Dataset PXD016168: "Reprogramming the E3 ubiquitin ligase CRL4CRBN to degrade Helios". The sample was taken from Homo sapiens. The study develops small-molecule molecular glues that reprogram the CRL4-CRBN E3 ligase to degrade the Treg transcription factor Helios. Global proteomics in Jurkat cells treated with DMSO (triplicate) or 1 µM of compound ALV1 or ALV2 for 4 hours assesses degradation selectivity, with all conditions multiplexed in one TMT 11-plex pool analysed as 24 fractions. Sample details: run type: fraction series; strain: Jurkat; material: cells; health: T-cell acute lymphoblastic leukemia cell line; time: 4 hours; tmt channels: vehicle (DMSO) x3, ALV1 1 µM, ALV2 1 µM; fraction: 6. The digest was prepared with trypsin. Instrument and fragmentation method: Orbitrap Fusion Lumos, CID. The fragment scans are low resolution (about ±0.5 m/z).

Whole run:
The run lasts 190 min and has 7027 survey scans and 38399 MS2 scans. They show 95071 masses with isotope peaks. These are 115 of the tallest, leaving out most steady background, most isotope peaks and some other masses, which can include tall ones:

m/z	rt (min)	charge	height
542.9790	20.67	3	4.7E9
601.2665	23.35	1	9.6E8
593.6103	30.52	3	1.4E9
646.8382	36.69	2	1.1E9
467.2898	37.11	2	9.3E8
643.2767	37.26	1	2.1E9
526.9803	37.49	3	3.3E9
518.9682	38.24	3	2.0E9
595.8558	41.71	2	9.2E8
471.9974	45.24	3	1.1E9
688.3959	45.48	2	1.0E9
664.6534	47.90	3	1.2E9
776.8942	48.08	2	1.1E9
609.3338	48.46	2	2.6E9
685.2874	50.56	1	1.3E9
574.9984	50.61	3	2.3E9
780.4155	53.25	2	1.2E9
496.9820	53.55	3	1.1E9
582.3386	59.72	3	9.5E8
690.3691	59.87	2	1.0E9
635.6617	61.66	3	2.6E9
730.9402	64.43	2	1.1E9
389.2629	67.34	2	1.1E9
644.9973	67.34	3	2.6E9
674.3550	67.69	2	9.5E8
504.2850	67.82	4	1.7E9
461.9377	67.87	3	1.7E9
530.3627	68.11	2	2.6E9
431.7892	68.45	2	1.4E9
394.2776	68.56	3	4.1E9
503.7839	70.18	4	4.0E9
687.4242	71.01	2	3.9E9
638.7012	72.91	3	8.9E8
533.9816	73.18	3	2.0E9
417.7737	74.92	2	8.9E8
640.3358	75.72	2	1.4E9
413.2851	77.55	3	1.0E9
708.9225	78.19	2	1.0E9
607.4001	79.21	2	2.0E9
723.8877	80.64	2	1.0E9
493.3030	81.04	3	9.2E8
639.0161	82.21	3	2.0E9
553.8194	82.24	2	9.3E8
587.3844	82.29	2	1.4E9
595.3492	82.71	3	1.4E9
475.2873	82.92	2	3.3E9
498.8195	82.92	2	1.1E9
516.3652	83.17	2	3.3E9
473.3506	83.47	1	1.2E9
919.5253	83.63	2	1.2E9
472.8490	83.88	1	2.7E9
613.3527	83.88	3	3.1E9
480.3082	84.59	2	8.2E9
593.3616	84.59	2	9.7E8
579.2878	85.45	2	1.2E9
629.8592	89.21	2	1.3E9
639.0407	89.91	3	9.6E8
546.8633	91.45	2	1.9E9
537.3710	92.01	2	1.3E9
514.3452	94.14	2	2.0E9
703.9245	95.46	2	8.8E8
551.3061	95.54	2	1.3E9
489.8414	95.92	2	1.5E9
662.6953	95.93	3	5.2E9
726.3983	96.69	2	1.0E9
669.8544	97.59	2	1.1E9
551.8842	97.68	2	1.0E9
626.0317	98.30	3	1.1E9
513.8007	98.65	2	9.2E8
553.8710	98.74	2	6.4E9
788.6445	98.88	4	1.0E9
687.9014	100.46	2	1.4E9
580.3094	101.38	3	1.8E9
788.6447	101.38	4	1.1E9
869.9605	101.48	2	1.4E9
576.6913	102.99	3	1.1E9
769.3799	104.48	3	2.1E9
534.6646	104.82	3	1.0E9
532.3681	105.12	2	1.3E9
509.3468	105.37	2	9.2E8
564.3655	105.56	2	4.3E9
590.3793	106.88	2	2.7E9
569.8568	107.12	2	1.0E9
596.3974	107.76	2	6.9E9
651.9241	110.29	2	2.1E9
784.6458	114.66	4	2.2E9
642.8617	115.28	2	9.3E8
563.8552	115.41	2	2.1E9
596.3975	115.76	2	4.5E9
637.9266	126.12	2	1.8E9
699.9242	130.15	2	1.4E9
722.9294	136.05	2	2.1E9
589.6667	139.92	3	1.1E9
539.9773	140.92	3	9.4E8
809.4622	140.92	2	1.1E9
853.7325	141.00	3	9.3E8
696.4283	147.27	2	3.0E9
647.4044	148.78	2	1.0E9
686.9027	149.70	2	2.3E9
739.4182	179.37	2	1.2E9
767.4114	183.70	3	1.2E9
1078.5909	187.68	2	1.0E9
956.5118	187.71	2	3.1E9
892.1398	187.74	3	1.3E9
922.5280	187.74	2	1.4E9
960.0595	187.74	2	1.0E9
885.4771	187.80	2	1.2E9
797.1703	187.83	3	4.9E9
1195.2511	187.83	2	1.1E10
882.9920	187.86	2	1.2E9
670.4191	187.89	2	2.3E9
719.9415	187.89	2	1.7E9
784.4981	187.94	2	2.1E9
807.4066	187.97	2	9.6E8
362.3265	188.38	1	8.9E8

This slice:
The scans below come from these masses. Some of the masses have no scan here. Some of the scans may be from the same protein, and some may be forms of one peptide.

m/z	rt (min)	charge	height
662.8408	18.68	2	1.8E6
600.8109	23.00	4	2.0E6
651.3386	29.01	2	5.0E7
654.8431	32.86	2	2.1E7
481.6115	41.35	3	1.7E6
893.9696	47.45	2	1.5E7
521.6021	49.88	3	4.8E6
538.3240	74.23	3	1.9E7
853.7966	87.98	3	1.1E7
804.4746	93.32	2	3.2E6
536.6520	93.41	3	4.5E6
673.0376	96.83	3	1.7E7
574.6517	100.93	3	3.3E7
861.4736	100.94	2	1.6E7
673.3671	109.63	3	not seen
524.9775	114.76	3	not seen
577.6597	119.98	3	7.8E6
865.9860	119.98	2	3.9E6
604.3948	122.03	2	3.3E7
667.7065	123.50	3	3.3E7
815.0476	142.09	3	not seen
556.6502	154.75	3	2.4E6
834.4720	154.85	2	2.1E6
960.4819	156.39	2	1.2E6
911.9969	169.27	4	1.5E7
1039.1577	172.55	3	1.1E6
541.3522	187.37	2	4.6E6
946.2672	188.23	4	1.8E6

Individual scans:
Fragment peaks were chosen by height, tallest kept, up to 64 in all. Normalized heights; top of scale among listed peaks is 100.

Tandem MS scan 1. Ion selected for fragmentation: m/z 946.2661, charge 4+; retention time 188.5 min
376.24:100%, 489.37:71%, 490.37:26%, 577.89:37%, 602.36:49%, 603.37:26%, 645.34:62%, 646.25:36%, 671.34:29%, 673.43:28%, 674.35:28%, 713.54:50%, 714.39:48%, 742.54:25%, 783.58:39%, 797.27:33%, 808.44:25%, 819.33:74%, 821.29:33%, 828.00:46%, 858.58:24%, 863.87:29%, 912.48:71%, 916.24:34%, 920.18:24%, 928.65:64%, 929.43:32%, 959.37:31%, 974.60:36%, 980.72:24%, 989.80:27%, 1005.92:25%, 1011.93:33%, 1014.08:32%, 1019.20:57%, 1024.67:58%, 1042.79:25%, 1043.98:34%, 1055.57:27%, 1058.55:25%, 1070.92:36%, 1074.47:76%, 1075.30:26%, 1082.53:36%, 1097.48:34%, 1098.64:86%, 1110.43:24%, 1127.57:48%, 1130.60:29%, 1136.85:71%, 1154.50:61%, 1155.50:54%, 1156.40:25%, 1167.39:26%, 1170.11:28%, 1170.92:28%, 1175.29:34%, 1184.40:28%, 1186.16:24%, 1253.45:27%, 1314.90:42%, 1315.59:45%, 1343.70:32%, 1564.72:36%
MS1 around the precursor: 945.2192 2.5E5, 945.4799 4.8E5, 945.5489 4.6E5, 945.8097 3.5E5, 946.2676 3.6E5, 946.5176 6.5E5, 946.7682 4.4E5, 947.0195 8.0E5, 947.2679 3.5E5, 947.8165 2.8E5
Peak identities: 376.24 -> y1 +K[+229.1629] | 489.37 -> y2 +L | 602.36 -> y3 +L | 673.43 -> y4 +A | 1074.47 -> y18 2+ | 1167.39 -> y20 2+ +DA | 1314.90 -> y23 2+ +PPT | 1343.70 -> y24 2+ +G | 645.34 -> b5 | 912.48 -> b8 +PGL | 1097.48 -> b10 +GQ | 1154.50 -> b11 +G | 1564.72 -> b15 | 490.37 -> y2 M+1 | 603.37 -> y3 M+1 | 1155.50 -> b11 M+1
Best hit: [+229.1629]-LGGGMPGLGQGPPTDAPAVDTAEQVYISSLALLK[+229.1629]
Confidence: high, 90%

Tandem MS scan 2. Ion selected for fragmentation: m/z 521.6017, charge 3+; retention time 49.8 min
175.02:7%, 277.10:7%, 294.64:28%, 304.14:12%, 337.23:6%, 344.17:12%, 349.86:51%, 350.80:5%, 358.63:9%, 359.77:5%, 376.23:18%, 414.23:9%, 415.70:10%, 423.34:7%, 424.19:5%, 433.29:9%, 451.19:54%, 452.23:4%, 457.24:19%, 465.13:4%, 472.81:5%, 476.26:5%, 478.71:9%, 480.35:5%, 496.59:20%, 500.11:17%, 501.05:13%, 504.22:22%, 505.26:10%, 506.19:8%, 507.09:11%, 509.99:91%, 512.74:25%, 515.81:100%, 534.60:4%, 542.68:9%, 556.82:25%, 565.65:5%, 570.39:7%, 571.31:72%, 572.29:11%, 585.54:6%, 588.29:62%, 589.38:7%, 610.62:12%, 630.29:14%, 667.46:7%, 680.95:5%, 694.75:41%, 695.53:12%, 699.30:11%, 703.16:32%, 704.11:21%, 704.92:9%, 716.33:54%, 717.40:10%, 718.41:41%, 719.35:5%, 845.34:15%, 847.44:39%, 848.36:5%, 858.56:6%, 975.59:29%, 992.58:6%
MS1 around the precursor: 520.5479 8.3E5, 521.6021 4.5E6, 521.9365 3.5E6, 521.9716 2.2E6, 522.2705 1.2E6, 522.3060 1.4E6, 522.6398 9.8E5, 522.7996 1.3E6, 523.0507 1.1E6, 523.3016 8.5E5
Peak identities: 175.02 -> y1 +R | 304.14 -> y2 +E | 451.19 -> y3 +F | 588.29 -> y4 +H | 294.64 -> y4 2+ | 716.33 -> y5 +Q | 358.63 -> y5 2+ | 845.34 -> y6 +E | 423.34 -> y6 2+ | 992.58 -> y7 +F | 496.59 -> y7 2+ | 610.62 -> y9 2+ +LN | 344.17 -> b1 +[+229.1629]-N | 457.24 -> b2 +L | 571.31 -> b3 +N | 718.41 -> b4 +F | 847.44 -> b5 +E | 975.59 -> b6 +Q | 556.82 -> b7 2+ +H | 630.29 -> b8 2+ +F | 694.75 -> b9 2+ +E | 433.29 -> y3-H2O | 699.30 -> y5-NH3 | 414.23 -> y6-H2O 2+ | 515.81 -> prec-H2O 3+ | 452.23 -> y3 M+1 | 572.29 -> b3 M+1 | 589.38 -> y4 M+1 | 717.40 -> y5 M+1 | 719.35 -> b4 M+1 | 848.36 -> b5 M+1
Best hit: [+229.1629]-NLNFEQHFER
Confidence: very high, 99%

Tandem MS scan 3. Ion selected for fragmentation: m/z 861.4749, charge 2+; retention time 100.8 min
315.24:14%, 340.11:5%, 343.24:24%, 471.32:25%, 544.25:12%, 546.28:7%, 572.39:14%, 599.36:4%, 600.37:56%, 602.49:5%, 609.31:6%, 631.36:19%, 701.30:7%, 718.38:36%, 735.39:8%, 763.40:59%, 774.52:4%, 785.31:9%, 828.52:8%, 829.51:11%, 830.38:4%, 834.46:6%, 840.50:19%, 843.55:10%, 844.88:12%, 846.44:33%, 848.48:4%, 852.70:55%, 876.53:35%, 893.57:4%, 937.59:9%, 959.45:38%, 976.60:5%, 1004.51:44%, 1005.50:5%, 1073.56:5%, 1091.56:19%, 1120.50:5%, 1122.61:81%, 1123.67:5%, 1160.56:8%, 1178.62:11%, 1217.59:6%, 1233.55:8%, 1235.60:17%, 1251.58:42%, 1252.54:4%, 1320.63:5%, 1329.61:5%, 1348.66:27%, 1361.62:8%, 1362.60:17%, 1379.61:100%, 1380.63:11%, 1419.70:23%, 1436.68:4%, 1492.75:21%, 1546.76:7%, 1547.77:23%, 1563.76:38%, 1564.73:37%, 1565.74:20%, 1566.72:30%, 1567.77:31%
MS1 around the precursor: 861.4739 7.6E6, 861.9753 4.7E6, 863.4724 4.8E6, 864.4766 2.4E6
Peak identities: 544.25 -> y5 | 631.36 -> y6 +S | 718.38 -> y7 +S | 846.44 -> y8 +Q | 959.45 -> y9 +L | 1122.61 -> y10 +Y | 1251.58 -> y11 +E | 1379.61 -> y12 +Q | 343.24 -> b1 +[+229.1629]-I | 471.32 -> b2 +Q | 600.37 -> b3 +E | 763.40 -> b4 +Y | 876.53 -> b5 +L | 1004.51 -> b6 +Q | 1091.56 -> b7 +S | 1178.62 -> b8 +S | 1235.60 -> b9 +G | 1348.66 -> b10 +L | 1419.70 -> b11 +A | 1547.77 -> b12 +Q | 701.30 -> y7-NH3 | 828.52 -> y8-H2O | 1233.55 -> y11-H2O | 1361.62 -> y12-H2O | 1362.60 -> y12-NH3 | 1073.56 -> b7-H2O | 1160.56 -> b8-H2O | 1217.59 -> b9-H2O | 315.24 -> a1 | 572.39 -> a3 | 735.39 -> a4 | 848.48 -> a5 | 976.60 -> a6 | 1320.63 -> a10 | 852.70 -> prec-H2O 2+ | 1005.50 -> b6 M+1 | 1123.67 -> y10 M+1 | 1252.54 -> y11 M+1 | 1380.63 -> y12 M+1
Best hit: [+229.1629]-IQEYLQSSGLAQR
Confidence: very high, 99%

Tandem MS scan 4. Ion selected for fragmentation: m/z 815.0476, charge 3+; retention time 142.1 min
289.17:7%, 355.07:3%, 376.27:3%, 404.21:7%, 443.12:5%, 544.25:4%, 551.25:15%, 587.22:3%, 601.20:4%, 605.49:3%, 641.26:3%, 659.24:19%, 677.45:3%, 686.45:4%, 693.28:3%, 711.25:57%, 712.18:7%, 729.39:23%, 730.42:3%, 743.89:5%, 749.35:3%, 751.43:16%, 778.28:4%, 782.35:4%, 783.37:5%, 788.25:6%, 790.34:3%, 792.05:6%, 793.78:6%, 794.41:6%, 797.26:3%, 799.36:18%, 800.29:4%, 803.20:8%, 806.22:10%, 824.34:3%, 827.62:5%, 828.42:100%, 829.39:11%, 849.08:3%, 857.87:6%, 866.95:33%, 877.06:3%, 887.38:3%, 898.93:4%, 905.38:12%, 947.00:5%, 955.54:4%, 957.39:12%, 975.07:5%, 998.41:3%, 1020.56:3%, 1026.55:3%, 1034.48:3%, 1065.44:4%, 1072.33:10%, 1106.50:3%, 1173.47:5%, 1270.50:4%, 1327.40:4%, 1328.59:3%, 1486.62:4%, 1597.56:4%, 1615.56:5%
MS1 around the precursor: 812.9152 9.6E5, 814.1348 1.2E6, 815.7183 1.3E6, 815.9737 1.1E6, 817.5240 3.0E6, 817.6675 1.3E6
Peak identities: 289.17 -> y3 +GGR | 404.21 -> y4 +D | 551.25 -> y5 +F | 711.25 -> y6 +C[+57.0215] | 957.39 -> y8 +FV | 1072.33 -> y9 +D | 1173.47 -> y10 +T | 587.22 -> y10 2+ | 1615.56 -> y14 | 601.20 -> b3 +[+229.1629]-EEL | 729.39 -> b4 +Q | 828.42 -> b5 +V | 1026.55 -> b7 +PT | 1270.50 -> b9 +DE | 686.45 -> b10 2+ +T | 1486.62 -> b11 +D | 743.89 -> b11 2+ | 866.95 -> b13 2+ +FV | 947.00 -> b14 2+ +C[+57.0215] | 1020.56 -> b15 2+ +F | 1106.50 -> b17 2+ +DG | 693.28 -> y6-H2O | 799.36 -> y14-H2O 2+ | 677.45 -> b10-H2O 2+ | 712.18 -> y6 M+1 | 730.42 -> b4 M+1 | 829.39 -> b5 M+1
Best hit: [+229.1629]-EELQVPTDETDFVC[+57.0215]FDGGR
Confidence: very high, 99%

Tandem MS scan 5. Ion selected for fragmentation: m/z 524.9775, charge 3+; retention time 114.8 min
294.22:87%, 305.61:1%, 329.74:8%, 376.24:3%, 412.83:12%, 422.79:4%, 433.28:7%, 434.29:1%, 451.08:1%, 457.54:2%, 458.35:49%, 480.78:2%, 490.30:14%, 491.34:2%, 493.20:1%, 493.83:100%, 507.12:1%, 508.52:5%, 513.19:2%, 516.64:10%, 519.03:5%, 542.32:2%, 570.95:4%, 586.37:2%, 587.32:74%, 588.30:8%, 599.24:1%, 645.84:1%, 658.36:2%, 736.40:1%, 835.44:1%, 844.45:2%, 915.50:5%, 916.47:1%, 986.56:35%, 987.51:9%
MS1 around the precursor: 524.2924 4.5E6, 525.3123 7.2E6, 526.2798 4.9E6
Peak identities: 376.24 -> y1 +K[+229.1629] | 433.28 -> y2 +G | 490.30 -> y3 +G | 587.32 -> y4 +P | 294.22 -> y4 2+ | 658.36 -> y5 +A | 329.74 -> y5 2+ | 844.45 -> b5 | 422.79 -> b5 2+ | 915.50 -> b6 +A | 458.35 -> b6 2+ | 986.56 -> b7 +A | 493.83 -> b7 2+ | 542.32 -> b8 2+ +P | 570.95 -> b9 2+ +G | 519.03 -> prec-H2O 3+ | 434.29 -> y2 M+1 | 491.34 -> y3 M+1 | 588.30 -> y4 M+1 | 916.47 -> b6 M+1 | 987.51 -> b7 M+1
Best hit: [+229.1629]-ILDLC[+57.0215]AAPGGK[+229.1629]
Confidence: very high, 99%

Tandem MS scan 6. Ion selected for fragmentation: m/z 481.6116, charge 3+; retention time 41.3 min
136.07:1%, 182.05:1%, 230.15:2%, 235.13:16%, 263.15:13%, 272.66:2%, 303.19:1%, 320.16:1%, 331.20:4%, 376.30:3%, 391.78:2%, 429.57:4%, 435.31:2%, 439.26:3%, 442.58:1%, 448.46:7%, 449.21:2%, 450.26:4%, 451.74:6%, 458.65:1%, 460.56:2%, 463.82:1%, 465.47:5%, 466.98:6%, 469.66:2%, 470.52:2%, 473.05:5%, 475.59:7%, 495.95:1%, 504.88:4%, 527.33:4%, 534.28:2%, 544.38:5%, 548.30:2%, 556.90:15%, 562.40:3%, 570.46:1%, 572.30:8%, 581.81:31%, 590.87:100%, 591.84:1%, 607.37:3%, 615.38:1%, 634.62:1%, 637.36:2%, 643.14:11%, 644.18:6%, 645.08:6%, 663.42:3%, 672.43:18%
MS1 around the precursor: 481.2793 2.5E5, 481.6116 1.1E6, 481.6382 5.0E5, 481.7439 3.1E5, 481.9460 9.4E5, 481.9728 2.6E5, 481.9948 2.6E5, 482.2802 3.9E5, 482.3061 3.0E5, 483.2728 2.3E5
Peak identities: 376.30 -> y1 +K[+229.1629] | 544.38 -> y3 +PA | 448.46 -> y6 2+ +IHT | 504.88 -> y7 2+ +I | 562.40 -> y8 2+ +D | 590.87 -> y9 2+ +G | 672.43 -> y10 2+ +Y | 263.15 -> b2 +VY | 450.26 -> b8 2+ | 527.33 -> y3-NH3 | 581.81 -> y9-H2O 2+ | 235.13 -> a2
Best hit: VYGDIIHTPAK[+229.1629]
Confidence: very high, 99%

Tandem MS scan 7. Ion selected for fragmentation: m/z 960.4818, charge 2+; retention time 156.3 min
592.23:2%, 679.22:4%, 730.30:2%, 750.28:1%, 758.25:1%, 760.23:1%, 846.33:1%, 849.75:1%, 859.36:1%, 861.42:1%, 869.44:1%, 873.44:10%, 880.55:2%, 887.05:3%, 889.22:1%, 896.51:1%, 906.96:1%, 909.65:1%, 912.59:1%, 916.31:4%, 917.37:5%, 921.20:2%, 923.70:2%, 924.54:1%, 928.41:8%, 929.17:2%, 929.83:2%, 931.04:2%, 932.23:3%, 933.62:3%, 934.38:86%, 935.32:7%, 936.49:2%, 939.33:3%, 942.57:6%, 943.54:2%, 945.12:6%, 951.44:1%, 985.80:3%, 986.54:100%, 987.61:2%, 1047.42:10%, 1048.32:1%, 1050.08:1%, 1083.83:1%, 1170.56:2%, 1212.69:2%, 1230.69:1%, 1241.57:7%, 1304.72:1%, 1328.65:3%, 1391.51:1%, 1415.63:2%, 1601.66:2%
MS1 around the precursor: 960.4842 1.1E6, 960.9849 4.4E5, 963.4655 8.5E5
Peak identities: 592.23 -> y5 | 679.22 -> y6 +S | 750.28 -> y7 +A | 934.38 -> y9 +PS | 1047.42 -> y10 +I | 873.44 -> b7 | 986.54 -> b8 +I | 1170.56 -> b10 +PS | 1241.57 -> b11 +A | 1328.65 -> b12 +S | 916.31 -> y9-H2O | 917.37 -> y9-NH3 | 935.32 -> y9 M+1 | 987.61 -> b8 M+1 | 1048.32 -> y10 M+1
Best hit: [+229.1629]-GLESGSLIPSASSWNGE
Confidence: very high, 99%

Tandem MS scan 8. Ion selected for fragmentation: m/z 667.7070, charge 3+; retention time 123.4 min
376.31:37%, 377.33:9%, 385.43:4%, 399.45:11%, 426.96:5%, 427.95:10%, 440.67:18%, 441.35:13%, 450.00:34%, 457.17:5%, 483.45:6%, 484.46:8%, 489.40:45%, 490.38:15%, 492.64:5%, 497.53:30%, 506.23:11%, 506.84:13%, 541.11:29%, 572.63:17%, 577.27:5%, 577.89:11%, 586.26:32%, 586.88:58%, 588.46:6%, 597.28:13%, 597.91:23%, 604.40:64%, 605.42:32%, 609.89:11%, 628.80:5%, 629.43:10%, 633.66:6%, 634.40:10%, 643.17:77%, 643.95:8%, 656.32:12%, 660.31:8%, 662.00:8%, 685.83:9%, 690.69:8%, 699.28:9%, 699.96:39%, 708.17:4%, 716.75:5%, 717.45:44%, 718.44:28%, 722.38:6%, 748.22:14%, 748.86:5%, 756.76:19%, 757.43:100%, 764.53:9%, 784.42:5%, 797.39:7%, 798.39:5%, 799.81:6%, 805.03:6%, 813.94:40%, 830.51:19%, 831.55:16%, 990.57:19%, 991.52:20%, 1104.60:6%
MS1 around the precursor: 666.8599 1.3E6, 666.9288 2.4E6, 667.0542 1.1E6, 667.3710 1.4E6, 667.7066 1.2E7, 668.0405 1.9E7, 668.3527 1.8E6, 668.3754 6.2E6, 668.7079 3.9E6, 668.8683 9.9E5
Peak identities: 376.31 -> y1 +K[+229.1629] | 489.40 -> y2 +I | 604.40 -> y3 +D | 717.45 -> y4 +L | 830.51 -> y5 +L | 990.57 -> y6 +C[+57.0215] | 660.31 -> b4 | 797.39 -> b5 +H | 399.45 -> b5 2+ | 450.00 -> b6 2+ +T | 506.23 -> b7 2+ +L | 586.26 -> b8 2+ +C[+57.0215] | 643.17 -> b9 2+ +L | 699.28 -> b10 2+ +L | 440.67 -> b6-H2O 2+ | 577.27 -> b8-H2O 2+ | 377.33 -> y1 M+1 | 490.38 -> y2 M+1 | 605.42 -> y3 M+1
Best hit: [+229.1629]-QNGMHTLC[+57.0215]LLDIK[+229.1629]
Confidence: very high, 99%

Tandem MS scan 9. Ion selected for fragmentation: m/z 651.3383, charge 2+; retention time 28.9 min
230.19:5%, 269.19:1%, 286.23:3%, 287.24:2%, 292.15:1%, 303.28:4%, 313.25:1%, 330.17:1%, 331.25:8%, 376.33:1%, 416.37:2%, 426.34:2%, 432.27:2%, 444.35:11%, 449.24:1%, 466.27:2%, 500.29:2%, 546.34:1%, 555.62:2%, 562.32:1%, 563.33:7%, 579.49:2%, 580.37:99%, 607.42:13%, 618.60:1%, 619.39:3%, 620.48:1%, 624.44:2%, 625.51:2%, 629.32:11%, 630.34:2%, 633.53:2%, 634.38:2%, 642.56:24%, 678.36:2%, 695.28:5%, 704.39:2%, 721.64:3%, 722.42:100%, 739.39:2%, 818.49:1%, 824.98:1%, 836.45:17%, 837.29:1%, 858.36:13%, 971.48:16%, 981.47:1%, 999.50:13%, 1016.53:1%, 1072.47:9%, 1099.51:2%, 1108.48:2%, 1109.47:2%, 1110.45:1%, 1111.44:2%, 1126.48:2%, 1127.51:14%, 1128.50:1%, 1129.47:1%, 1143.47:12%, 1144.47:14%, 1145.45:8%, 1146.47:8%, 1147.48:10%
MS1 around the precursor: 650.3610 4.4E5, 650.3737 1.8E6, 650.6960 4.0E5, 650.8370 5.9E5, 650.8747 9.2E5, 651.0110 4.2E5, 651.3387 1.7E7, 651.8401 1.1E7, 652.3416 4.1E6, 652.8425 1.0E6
Peak identities: 466.27 -> y3 +YQR | 580.37 -> y4 +N | 695.28 -> y5 +D | 858.36 -> y6 +Y | 971.48 -> y7 +L | 331.25 -> b1 +[+229.1629]-T | 444.35 -> b2 +L | 607.42 -> b3 +Y | 722.42 -> b4 +D | 836.45 -> b5 +N | 999.50 -> b6 +Y | 1127.51 -> b7 +Q | 286.23 -> y2-NH3 | 563.33 -> y4-NH3 | 678.36 -> y5-NH3 | 416.37 -> a2 | 579.49 -> a3 | 1099.51 -> a7 | 642.56 -> prec-H2O 2+ | 837.29 -> b5 M+1 | 1128.50 -> b7 M+1
Best hit: [+229.1629]-TLYDNYQR
Confidence: very high, 99%

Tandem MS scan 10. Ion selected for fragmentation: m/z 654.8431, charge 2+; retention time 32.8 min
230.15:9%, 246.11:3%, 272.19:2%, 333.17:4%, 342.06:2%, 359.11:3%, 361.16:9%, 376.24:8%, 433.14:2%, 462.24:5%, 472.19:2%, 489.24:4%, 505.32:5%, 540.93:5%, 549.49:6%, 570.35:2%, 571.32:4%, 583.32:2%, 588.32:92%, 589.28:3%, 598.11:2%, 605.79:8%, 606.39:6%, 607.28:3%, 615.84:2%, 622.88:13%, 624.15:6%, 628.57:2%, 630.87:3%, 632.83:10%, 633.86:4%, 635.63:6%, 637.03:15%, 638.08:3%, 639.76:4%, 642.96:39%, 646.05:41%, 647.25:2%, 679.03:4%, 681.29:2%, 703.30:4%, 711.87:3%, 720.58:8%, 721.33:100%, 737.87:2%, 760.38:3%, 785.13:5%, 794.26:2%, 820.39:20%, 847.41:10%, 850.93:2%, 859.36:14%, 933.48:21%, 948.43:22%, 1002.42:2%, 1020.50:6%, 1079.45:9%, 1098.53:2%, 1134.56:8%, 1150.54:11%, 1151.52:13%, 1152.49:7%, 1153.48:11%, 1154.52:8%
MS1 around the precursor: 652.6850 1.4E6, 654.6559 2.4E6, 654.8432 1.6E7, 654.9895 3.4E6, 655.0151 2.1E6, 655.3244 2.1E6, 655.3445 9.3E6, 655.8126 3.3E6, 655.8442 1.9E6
Peak identities: 376.24 -> y3 +SNR | 489.24 -> y4 +L | 588.32 -> y5 +V | 760.38 -> y7 +GD | 847.41 -> y8 +S | 948.43 -> y9 +T | 361.16 -> b1 +[+229.1629]-M | 462.24 -> b2 +T | 606.39 -> b4 +SG | 721.33 -> b5 +D | 820.39 -> b6 +V | 933.48 -> b7 +L | 1020.50 -> b8 +S | 1134.56 -> b9 +N | 272.19 -> y2-NH3 | 359.11 -> y3-NH3 | 472.19 -> y4-NH3 | 570.35 -> y5-H2O | 571.32 -> y5-NH3 | 1002.42 -> b8-H2O | 333.17 -> a1 | 646.05 -> prec-H2O 2+ | 607.28 -> b4 M+1
Best hit: [+229.1629]-MTSGDVLSNR
Confidence: very high, 99%

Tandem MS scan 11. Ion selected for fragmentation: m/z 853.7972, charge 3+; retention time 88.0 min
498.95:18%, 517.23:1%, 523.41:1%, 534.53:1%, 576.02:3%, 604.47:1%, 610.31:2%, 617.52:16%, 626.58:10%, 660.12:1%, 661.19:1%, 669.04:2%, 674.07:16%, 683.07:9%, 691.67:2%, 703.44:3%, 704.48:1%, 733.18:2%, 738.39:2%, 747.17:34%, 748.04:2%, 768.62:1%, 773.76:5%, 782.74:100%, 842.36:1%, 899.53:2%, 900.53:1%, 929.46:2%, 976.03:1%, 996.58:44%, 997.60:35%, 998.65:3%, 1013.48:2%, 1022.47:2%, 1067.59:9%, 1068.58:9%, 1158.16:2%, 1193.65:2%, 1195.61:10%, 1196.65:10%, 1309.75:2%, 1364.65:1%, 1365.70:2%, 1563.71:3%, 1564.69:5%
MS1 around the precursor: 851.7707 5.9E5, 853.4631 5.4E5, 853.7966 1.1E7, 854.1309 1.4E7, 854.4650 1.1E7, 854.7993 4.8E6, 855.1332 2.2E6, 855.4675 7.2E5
Peak identities: 703.44 -> y7 | 899.53 -> y9 +PV | 996.58 -> y10 +P | 498.95 -> y10 2+ | 1067.59 -> y11 +A | 1195.61 -> y12 +Q | 610.31 -> b4 | 1022.47 -> b8 | 576.02 -> b9 2+ +Q | 626.58 -> b10 2+ +T | 1364.65 -> b11 +I | 683.07 -> b11 2+ | 747.17 -> b12 2+ +Q | 1563.71 -> b13 +A | 782.74 -> b13 2+ | 617.52 -> b10-H2O 2+ | 674.07 -> b11-H2O 2+ | 704.48 -> y7 M+1 | 900.53 -> y9 M+1 | 997.60 -> y10 M+1 | 1365.70 -> b11 M+1
Best hit: [+229.1629]-GHVSPAEDQTIQAPPVSVSALAR
Confidence: very high, 99%

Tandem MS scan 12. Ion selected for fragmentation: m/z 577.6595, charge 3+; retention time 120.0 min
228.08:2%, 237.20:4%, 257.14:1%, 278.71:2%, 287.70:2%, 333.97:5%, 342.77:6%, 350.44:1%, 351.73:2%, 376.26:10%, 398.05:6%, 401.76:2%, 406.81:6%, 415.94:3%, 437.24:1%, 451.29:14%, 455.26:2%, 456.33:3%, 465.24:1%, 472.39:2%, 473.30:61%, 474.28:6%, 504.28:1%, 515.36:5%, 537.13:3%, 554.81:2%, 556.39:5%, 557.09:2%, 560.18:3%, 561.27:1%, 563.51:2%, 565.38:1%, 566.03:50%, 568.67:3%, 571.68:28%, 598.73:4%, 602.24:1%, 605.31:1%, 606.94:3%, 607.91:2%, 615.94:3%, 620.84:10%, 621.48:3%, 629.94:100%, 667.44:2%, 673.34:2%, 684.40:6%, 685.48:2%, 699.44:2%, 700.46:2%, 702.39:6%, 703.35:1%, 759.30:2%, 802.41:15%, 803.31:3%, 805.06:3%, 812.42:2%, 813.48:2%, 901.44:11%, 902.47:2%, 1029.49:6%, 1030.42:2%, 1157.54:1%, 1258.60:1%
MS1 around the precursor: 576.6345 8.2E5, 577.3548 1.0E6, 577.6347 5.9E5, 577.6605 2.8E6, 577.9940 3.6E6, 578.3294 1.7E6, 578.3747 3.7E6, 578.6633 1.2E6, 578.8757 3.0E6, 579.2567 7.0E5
Peak identities: 376.26 -> y1 +K[+229.1629] | 473.30 -> y2 +P | 237.20 -> y2 2+ | 702.39 -> y4 +QT | 415.94 -> y5 2+ +Q | 802.41 -> b4 | 901.44 -> b5 +V | 451.29 -> b5 2+ | 1029.49 -> b6 +Q | 515.36 -> b6 2+ | 1157.54 -> b7 +Q | 1258.60 -> b8 +T | 629.94 -> b8 2+ | 684.40 -> y4-H2O | 406.81 -> y5-H2O 2+ | 620.84 -> b8-H2O 2+ | 571.68 -> prec-H2O 3+ | 474.28 -> y2 M+1 | 685.48 -> y4-H2O M+1 | 703.35 -> y4 M+1 | 803.31 -> b4 M+1 | 902.47 -> b5 M+1 | 1030.42 -> b6 M+1
Best hit: [+229.1629]-WWAEVQQTPK[+229.1629]
Confidence: very high, 99%

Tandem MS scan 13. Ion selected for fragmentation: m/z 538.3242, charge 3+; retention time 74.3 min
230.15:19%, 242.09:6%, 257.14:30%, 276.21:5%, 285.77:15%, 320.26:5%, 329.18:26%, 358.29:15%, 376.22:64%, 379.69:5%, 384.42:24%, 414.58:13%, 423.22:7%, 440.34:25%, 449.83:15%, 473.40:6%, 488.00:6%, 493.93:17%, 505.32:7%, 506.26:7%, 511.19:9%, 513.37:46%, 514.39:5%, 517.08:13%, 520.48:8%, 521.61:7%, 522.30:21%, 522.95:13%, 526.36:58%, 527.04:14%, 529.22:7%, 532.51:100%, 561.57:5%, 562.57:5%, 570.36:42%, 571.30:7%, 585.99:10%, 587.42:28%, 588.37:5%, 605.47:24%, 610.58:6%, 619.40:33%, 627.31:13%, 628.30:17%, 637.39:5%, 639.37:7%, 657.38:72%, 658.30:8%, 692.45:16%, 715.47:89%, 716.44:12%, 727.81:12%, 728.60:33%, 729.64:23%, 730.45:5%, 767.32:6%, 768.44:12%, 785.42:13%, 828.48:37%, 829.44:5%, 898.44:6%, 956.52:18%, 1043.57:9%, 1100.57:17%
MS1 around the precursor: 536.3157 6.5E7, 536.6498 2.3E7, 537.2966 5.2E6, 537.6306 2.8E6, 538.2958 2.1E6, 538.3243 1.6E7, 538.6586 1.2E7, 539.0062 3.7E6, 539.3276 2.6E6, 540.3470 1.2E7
Peak identities: 376.22 -> y1 +K[+229.1629] | 513.37 -> y2 +H | 257.14 -> y2 2+ | 570.36 -> y3 +G | 285.77 -> y3 2+ | 657.38 -> y4 +S | 329.18 -> y4 2+ | 785.42 -> y5 +Q | 898.44 -> y6 +L | 449.83 -> y6 2+ | 440.34 -> b2 +[+229.1629]-PL | 587.42 -> b3 +F | 715.47 -> b4 +Q | 828.48 -> b5 +L | 956.52 -> b6 +Q | 1043.57 -> b7 +S | 522.30 -> b7 2+ | 1100.57 -> b8 +G | 619.40 -> b9 2+ +H | 639.37 -> y4-H2O | 768.44 -> y5-NH3 | 384.42 -> y5-H2O 2+ | 358.29 -> y1-H2O or b4 2+ | 532.51 -> prec-H2O 3+ | 514.39 -> y2 M+1 | 571.30 -> y3 M+1 | 588.37 -> b3 M+1 | 658.30 -> y4 M+1 | 716.44 -> b4 M+1 | 829.44 -> b5 M+1
Best hit: [+229.1629]-PLFQLQSGHK[+229.1629]
Confidence: very high, 99%

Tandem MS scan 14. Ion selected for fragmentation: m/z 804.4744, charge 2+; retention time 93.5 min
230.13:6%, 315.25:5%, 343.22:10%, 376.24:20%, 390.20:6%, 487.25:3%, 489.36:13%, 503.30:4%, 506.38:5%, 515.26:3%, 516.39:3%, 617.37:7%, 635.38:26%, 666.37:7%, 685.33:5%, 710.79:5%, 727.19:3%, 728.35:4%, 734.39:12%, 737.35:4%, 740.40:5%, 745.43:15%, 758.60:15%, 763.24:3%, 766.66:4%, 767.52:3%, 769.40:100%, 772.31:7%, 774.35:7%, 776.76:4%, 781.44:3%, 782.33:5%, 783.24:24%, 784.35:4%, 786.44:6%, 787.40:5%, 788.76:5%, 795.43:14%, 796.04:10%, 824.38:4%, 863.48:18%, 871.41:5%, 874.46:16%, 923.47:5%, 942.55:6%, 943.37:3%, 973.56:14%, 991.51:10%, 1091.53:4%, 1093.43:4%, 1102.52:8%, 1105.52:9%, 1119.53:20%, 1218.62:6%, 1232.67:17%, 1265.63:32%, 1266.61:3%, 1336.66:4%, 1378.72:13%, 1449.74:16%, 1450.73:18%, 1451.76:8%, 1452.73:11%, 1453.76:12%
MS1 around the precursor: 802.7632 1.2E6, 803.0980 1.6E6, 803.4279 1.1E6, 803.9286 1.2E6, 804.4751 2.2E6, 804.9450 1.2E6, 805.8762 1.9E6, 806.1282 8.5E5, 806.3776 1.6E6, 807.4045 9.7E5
Peak identities: 376.24 -> y1 +K[+229.1629] | 489.36 -> y2 +I | 745.43 -> y4 +QQ | 874.46 -> y5 +E | 973.56 -> y6 +V | 487.25 -> y6 2+ | 1265.63 -> y8 +YE | 343.22 -> b1 +[+229.1629]-I | 506.38 -> b2 +Y | 635.38 -> b3 +E | 734.39 -> b4 +V | 863.48 -> b5 +E | 991.51 -> b6 +Q | 1119.53 -> b7 +Q | 1232.67 -> b8 +I | 728.35 -> y4-NH3 | 315.25 -> a1 | 1091.53 -> a7 | 795.43 -> prec-H2O 2+ | 1266.61 -> y8 M+1
Best hit: [+229.1629]-IYEVEQQIK[+229.1629]
Confidence: very high, 99%

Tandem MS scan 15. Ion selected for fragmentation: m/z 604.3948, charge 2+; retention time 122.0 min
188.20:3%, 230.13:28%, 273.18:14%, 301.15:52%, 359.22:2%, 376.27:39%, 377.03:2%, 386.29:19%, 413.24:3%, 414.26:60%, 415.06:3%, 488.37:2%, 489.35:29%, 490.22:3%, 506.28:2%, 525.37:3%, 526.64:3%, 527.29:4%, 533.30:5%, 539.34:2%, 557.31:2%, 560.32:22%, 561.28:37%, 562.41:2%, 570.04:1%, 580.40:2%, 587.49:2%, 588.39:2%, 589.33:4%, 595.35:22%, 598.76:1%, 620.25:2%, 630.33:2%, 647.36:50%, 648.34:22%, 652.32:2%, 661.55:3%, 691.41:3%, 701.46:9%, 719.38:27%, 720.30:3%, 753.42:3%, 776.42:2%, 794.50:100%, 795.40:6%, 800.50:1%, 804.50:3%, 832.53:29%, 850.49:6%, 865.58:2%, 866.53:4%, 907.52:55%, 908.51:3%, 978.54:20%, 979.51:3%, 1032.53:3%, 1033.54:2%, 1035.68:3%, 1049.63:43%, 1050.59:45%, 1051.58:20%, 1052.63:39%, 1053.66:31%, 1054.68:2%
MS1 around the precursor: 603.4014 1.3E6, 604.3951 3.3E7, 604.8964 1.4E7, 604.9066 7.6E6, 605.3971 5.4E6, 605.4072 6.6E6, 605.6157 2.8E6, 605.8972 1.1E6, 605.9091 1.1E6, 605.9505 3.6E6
Peak identities: 376.27 -> y1 +K[+229.1629] | 489.35 -> y2 +L | 560.32 -> y3 +A | 647.36 -> y4 +S | 794.50 -> y5 +F | 907.52 -> y6 +I | 301.15 -> b1 +[+229.1629]-A | 414.26 -> b2 +I | 561.28 -> b3 +F | 719.38 -> b5 +SA | 832.53 -> b6 +L | 776.42 -> y5-H2O | 701.46 -> b5-H2O | 273.18 -> a1 | 386.29 -> a2 | 533.30 -> a3 | 691.41 -> a5 | 804.50 -> a6 | 595.35 -> prec-H2O 2+ | 415.06 -> b2 M+1 | 490.22 -> y2 M+1 | 562.41 -> b3 M+1 | 720.30 -> b5 M+1 | 795.40 -> y5 M+1 | 908.51 -> y6 M+1
Best hit: [+229.1629]-AIFSALK[+229.1629]
Confidence: very high, 99%

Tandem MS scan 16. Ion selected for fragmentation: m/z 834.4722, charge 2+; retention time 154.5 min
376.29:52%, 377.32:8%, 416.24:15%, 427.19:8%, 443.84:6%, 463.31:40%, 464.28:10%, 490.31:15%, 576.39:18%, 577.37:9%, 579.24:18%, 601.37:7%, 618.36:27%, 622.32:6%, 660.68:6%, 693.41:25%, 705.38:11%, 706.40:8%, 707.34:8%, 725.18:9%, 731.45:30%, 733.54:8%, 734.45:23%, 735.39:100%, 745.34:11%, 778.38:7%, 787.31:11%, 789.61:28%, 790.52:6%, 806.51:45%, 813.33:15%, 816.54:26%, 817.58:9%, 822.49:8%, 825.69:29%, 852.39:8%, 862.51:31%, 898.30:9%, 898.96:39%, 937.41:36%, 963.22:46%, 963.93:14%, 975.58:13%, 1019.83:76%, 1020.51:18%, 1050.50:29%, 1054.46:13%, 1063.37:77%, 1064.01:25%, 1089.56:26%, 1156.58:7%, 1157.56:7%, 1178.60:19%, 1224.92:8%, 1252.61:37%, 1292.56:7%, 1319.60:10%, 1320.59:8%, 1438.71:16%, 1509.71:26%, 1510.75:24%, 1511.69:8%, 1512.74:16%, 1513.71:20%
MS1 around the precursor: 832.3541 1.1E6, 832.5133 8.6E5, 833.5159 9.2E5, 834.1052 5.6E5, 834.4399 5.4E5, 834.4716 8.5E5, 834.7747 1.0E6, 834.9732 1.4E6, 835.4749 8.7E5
Peak identities: 376.29 -> y1 +K[+229.1629] | 490.31 -> y2 +N | 618.36 -> y3 +Q | 731.45 -> y4 +I | 862.51 -> y5 +M | 975.58 -> y6 +L | 1089.56 -> y7 +N | 1252.61 -> y8 +Y | 416.24 -> b1 +[+229.1629]-W | 579.24 -> b2 +Y | 693.41 -> b3 +N | 806.51 -> b4 +L | 937.41 -> b5 +M | 1050.50 -> b6 +I | 1178.60 -> b7 +Q | 1292.56 -> b8 +N | 601.37 -> y3-NH3 | 778.38 -> a4 | 825.69 -> prec-H2O 2+ | 377.32 -> y1 M+1
Best hit: [+229.1629]-WYNLMIQNK[+229.1629]
Confidence: very high, 99%

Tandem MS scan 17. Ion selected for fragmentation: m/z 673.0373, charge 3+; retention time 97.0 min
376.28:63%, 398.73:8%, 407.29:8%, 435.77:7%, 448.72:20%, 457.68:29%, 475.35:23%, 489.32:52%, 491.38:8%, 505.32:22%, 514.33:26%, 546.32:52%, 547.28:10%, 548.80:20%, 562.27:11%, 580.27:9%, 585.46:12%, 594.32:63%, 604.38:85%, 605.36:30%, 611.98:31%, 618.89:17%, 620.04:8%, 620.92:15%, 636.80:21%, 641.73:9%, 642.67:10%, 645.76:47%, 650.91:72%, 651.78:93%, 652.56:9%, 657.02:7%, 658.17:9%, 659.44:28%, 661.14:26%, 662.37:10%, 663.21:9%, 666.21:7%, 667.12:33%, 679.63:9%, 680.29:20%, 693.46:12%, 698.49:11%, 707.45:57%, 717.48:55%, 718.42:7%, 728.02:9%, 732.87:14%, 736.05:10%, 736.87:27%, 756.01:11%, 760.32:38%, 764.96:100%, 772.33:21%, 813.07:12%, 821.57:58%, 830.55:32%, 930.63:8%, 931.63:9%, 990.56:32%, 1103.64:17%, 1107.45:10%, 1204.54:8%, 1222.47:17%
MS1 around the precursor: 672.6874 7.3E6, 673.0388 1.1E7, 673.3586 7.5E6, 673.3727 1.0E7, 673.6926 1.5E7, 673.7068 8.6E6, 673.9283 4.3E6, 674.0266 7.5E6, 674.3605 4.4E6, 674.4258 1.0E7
Relative to scan 8, this peptide measures about 15.99 Da heavier. The peaks in common include scan 8's y1, y2, y3, y4, y5 and y6. Moved by the same mass, divided by the ion's charge: scan 8's b5 2+ to 407.29, b6 2+ to 457.68, b7 2+ to 514.33, b8 2+ to 594.32, b9 2+ to 650.91.
Peak identities: 376.28 -> y1 +K[+229.1629] | 489.32 -> y2 +I | 604.38 -> y3 +D | 717.48 -> y4 +L | 830.55 -> y5 +L | 990.56 -> y6 +C[+57.0215] | 1103.64 -> y7 +L | 1204.54 -> y8 +T | 407.29 -> b5 2+ | 457.68 -> b6 2+ +T | 514.33 -> b7 2+ +L | 594.32 -> b8 2+ +C[+57.0215] | 650.91 -> b9 2+ +L | 707.45 -> b10 2+ +L | 764.96 -> b11 2+ +D | 821.57 -> b12 2+ +I | 736.05 -> y10-H2O 2+ | 448.72 -> b6-H2O 2+ | 505.32 -> b7-H2O 2+ | 585.46 -> b8-H2O 2+ | 698.49 -> b10-H2O 2+ | 756.01 -> b11-H2O 2+ | 667.12 -> prec-H2O 3+ | 605.36 -> y3 M+1 | 718.42 -> y4 M+1
Best hit: [+229.1629]-QNGM[+15.9949]HTLC[+57.0215]LLDIK[+229.1629]
Confidence: very high, 99%

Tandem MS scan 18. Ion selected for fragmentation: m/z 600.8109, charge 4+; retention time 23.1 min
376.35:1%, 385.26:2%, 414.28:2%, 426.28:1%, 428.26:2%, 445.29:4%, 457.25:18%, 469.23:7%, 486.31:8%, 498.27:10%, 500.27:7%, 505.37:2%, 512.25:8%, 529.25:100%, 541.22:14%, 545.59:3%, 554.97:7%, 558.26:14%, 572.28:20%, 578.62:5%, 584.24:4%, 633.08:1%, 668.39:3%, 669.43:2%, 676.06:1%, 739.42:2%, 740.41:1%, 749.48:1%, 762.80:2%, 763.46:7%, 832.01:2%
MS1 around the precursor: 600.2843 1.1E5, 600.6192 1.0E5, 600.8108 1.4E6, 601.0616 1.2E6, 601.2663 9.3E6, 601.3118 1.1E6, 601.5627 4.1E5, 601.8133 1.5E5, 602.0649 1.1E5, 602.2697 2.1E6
Peak identities: 505.37 -> y2 +EK[+229.1629] | 668.39 -> y3 +Y | 739.42 -> y4 +A | 558.26 -> y12 3+ | 762.80 -> b12 2+ | 572.28 -> y8 2+ or a4 | 669.43 -> y3 M+1 | 740.41 -> y4 M+1
Best hit: [+229.1629]-SPEGEQEDRPGLHAYEK[+229.1629]
Confidence: very high, 99%

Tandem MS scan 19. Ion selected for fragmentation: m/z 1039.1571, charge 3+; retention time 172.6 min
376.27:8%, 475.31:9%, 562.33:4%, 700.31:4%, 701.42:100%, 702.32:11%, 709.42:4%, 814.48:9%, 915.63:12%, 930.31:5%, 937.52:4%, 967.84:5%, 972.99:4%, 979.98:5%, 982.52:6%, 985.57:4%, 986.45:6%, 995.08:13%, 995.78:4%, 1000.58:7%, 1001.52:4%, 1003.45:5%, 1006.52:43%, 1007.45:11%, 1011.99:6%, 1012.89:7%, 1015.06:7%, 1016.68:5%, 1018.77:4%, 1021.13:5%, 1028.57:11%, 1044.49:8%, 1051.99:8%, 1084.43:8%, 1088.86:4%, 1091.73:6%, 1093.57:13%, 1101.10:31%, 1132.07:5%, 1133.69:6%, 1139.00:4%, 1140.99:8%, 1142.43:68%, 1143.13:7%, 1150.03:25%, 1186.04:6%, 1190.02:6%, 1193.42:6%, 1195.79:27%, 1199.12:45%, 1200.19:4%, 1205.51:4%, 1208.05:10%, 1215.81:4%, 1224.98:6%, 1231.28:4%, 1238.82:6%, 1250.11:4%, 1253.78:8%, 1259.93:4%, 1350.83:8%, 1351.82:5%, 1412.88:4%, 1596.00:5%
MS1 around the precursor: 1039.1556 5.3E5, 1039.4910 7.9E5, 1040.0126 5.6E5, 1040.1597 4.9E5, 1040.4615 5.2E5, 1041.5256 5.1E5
Peak identities: none made
Best hit: no peptide assigned

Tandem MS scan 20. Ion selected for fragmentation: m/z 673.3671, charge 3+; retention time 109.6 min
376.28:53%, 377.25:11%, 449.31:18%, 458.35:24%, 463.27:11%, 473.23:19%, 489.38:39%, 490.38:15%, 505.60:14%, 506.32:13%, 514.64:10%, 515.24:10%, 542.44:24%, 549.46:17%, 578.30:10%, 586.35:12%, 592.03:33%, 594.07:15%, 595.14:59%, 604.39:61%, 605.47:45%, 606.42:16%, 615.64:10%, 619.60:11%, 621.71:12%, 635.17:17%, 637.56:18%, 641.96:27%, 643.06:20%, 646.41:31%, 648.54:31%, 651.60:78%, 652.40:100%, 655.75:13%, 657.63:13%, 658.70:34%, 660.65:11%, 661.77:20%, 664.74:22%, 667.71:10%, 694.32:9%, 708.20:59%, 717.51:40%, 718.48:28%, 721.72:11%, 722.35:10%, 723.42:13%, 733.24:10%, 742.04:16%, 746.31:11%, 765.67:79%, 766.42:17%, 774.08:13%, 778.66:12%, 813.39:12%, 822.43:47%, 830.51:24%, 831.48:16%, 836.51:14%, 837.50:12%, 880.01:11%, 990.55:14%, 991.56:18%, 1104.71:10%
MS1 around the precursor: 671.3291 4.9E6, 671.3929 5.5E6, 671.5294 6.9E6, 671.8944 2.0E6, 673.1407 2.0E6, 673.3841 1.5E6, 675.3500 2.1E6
Relative to scan 17, this peptide measures about 0.99 Da heavier. The peaks in common include that scan's y1, y2, y3, y4, y5 and y6.
Peak identities: 376.28 -> y1 +K[+229.1629] | 489.38 -> y2 +I | 604.39 -> y3 +D | 717.51 -> y4 +L | 830.51 -> y5 +L | 990.55 -> y6 +C[+57.0215] | 473.23 -> b2 +[+229.1629]-QN[+0.9840] | 458.35 -> b6 2+ | 515.24 -> b7 2+ +L | 595.14 -> b8 2+ +C[+57.0215] | 651.60 -> b9 2+ +L | 708.20 -> b10 2+ +L | 765.67 -> b11 2+ +D | 667.71 -> prec-H2O 3+ | 377.25 -> y1 M+1 | 490.38 -> y2 M+1 | 831.48 -> y5 M+1
Best hit: [+229.1629]-QN[+0.9840]GM[+15.9949]HTLC[+57.0215]LLDIK[+229.1629]
Confidence: high, 90%
Other possibilities: [+229.1629]-Q[+0.9840]NGM[+15.9949]HTLC[+57.0215]LLDIK[+229.1629] (very low, 5%)

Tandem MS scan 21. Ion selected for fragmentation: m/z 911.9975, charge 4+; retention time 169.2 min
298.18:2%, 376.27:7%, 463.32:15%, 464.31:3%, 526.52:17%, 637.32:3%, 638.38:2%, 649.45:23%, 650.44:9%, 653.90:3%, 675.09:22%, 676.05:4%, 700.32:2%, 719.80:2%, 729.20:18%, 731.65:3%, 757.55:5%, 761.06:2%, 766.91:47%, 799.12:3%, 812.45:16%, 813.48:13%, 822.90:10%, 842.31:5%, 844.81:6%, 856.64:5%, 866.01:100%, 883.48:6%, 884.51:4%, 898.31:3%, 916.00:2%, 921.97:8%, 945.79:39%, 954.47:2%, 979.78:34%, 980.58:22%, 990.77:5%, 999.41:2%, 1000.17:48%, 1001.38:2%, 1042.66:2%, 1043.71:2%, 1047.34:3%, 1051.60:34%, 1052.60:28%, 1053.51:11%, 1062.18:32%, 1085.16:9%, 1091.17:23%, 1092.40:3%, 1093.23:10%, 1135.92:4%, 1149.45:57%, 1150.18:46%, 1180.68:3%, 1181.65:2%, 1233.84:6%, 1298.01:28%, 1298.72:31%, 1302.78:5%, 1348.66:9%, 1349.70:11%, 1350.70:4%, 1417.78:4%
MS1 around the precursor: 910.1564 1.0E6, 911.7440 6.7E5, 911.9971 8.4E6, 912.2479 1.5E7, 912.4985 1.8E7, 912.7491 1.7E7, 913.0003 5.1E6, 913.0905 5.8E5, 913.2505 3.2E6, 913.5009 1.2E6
Peak identities: 376.27 -> y1 +K[+229.1629] | 463.32 -> y2 +S | 649.45 -> y3 +W | 812.45 -> y4 +Y | 883.48 -> y5 +A | 954.47 -> y6 +A | 1051.60 -> y7 +P | 526.52 -> y7 2+ | 1180.68 -> y8 +E | 1348.66 -> y10 +PA | 675.09 -> y10 2+ | 731.65 -> y11 2+ +L | 1042.66 -> b8 | 842.31 -> b14 2+ | 979.78 -> b16 2+ +FQ | 1149.45 -> b19 2+ +PEL | 766.91 -> b19 3+ | 822.90 -> b21 3+ +PA | 1298.01 -> b22 2+ +E | 1349.70 -> y22-H2O 2+ | 464.31 -> y2 M+1 | 650.44 -> y3 M+1 | 884.51 -> y5 M+1 | 1052.60 -> y7 M+1 | 1181.65 -> y8 M+1
Best hit: [+229.1629]-VSGTVQQLPAVHHVFQPELPAEPAAYWSK[+229.1629]
Confidence: very high, 99%

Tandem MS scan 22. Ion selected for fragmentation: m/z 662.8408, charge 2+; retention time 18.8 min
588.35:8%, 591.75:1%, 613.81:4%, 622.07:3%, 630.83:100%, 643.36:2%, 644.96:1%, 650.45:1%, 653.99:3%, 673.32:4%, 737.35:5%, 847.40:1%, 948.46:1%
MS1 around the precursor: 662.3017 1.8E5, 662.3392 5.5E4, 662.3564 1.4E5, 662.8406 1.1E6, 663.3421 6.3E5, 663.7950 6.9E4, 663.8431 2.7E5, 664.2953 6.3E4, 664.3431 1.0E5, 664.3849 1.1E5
Peak identities: 588.35 -> y5 | 737.35 -> b5 | 653.99 -> prec-H2O 2+
Best hit: [+229.1629]-M[+15.9949]TSGDVLSNR
Confidence: high, 90%

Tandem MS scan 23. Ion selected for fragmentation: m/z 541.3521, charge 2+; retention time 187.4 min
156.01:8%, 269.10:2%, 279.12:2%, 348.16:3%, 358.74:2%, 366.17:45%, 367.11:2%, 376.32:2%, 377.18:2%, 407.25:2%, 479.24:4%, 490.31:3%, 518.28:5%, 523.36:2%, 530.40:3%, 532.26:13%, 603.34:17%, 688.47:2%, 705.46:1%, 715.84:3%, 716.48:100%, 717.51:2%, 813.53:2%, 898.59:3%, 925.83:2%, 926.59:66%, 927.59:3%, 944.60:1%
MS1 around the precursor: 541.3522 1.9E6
Peak identities: 156.01 -> y1 +H | 269.10 -> y2 +L | 366.17 -> y3 +P | 479.24 -> y4 +I | 377.18 -> b1 +[+229.1629]-F | 490.31 -> b2 +L | 603.34 -> b3 +I | 716.48 -> b4 +I | 813.53 -> b5 +P | 926.59 -> b6 +L | 348.16 -> y3-H2O | 898.59 -> a6 | 532.26 -> prec-H2O 2+ | 367.11 -> y3 M+1 | 717.51 -> b4 M+1 | 927.59 -> b6 M+1
Best hit: [+229.1629]-FLIIPLH
Confidence: very high, 99%

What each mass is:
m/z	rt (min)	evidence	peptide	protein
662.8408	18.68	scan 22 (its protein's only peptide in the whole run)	[+229.1629]-M[+15.9949]TSGDVLSNR	BPNT2 (rests on one peptide)
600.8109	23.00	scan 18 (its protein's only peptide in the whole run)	[+229.1629]-SPEGEQEDRPGLHAYEK[+229.1629]	LSP1 (rests on one peptide)
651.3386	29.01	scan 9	[+229.1629]-TLYDNYQR	APBB1IP
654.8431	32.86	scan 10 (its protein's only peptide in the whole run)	[+229.1629]-MTSGDVLSNR	BPNT2 (rests on one peptide)
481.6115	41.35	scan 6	VYGDIIHTPAK[+229.1629]	ALDH5A1
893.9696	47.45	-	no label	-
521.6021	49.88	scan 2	[+229.1629]-NLNFEQHFER	ARID4A
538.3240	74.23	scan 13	[+229.1629]-PLFQLQSGHK[+229.1629]	COG2
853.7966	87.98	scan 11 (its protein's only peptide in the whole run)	[+229.1629]-GHVSPAEDQTIQAPPVSVSALAR	RUBCN (rests on one peptide)
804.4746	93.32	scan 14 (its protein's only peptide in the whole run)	[+229.1629]-IYEVEQQIK[+229.1629]	MED12L (rests on one peptide)
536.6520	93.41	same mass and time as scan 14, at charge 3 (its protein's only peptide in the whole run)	[+229.1629]-IYEVEQQIK[+229.1629]	MED12L (rests on one peptide)
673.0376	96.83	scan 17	[+229.1629]-QNGM[+15.9949]HTLC[+57.0215]LLDIK[+229.1629]	DPH5
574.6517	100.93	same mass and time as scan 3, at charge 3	[+229.1629]-IQEYLQSSGLAQR	HTT
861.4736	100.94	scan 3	[+229.1629]-IQEYLQSSGLAQR	HTT
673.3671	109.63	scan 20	[+229.1629]-QN[+0.9840]GM[+15.9949]HTLC[+57.0215]LLDIK[+229.1629] (site uncertain)	DPH5
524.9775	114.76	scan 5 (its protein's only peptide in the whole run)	[+229.1629]-ILDLC[+57.0215]AAPGGK[+229.1629]	NSUN6 (rests on one peptide)
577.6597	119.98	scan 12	[+229.1629]-WWAEVQQTPK[+229.1629]	HTT
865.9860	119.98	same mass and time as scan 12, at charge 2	[+229.1629]-WWAEVQQTPK[+229.1629]	HTT
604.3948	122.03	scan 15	[+229.1629]-AIFSALK[+229.1629]	CEP57
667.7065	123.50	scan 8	[+229.1629]-QNGMHTLC[+57.0215]LLDIK[+229.1629]	DPH5
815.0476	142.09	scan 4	[+229.1629]-EELQVPTDETDFVC[+57.0215]FDGGR	MIA3
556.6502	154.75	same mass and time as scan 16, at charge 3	[+229.1629]-WYNLMIQNK[+229.1629]	ALDH5A1
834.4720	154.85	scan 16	[+229.1629]-WYNLMIQNK[+229.1629]	ALDH5A1
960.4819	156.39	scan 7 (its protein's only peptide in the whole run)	[+229.1629]-GLESGSLIPSASSWNGE	IFIT2 (rests on one peptide)
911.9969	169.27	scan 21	[+229.1629]-VSGTVQQLPAVHHVFQPELPAEPAAYWSK[+229.1629]	HTT
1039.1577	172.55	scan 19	no label	-
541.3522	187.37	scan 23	[+229.1629]-FLIIPLH	DHX36
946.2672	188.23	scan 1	[+229.1629]-LGGGMPGLGQGPPTDAPAVDTAEQVYISSLALLK[+229.1629]	PSMD14

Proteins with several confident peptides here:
- Scans 3, 12 and 21: 3 peptides of Huntingtin (HTT, P42858). These scans cover residues 1850-1859, 2039-2051 and 2176-2204 of its 3142 residues.
- Scans 6 and 16: 2 peptides of Succinate-semialdehyde dehydrogenase, mitochondrial (ALDH5A1, P51649). These scans cover residues 127-135 and 174-184 of its 535 residues.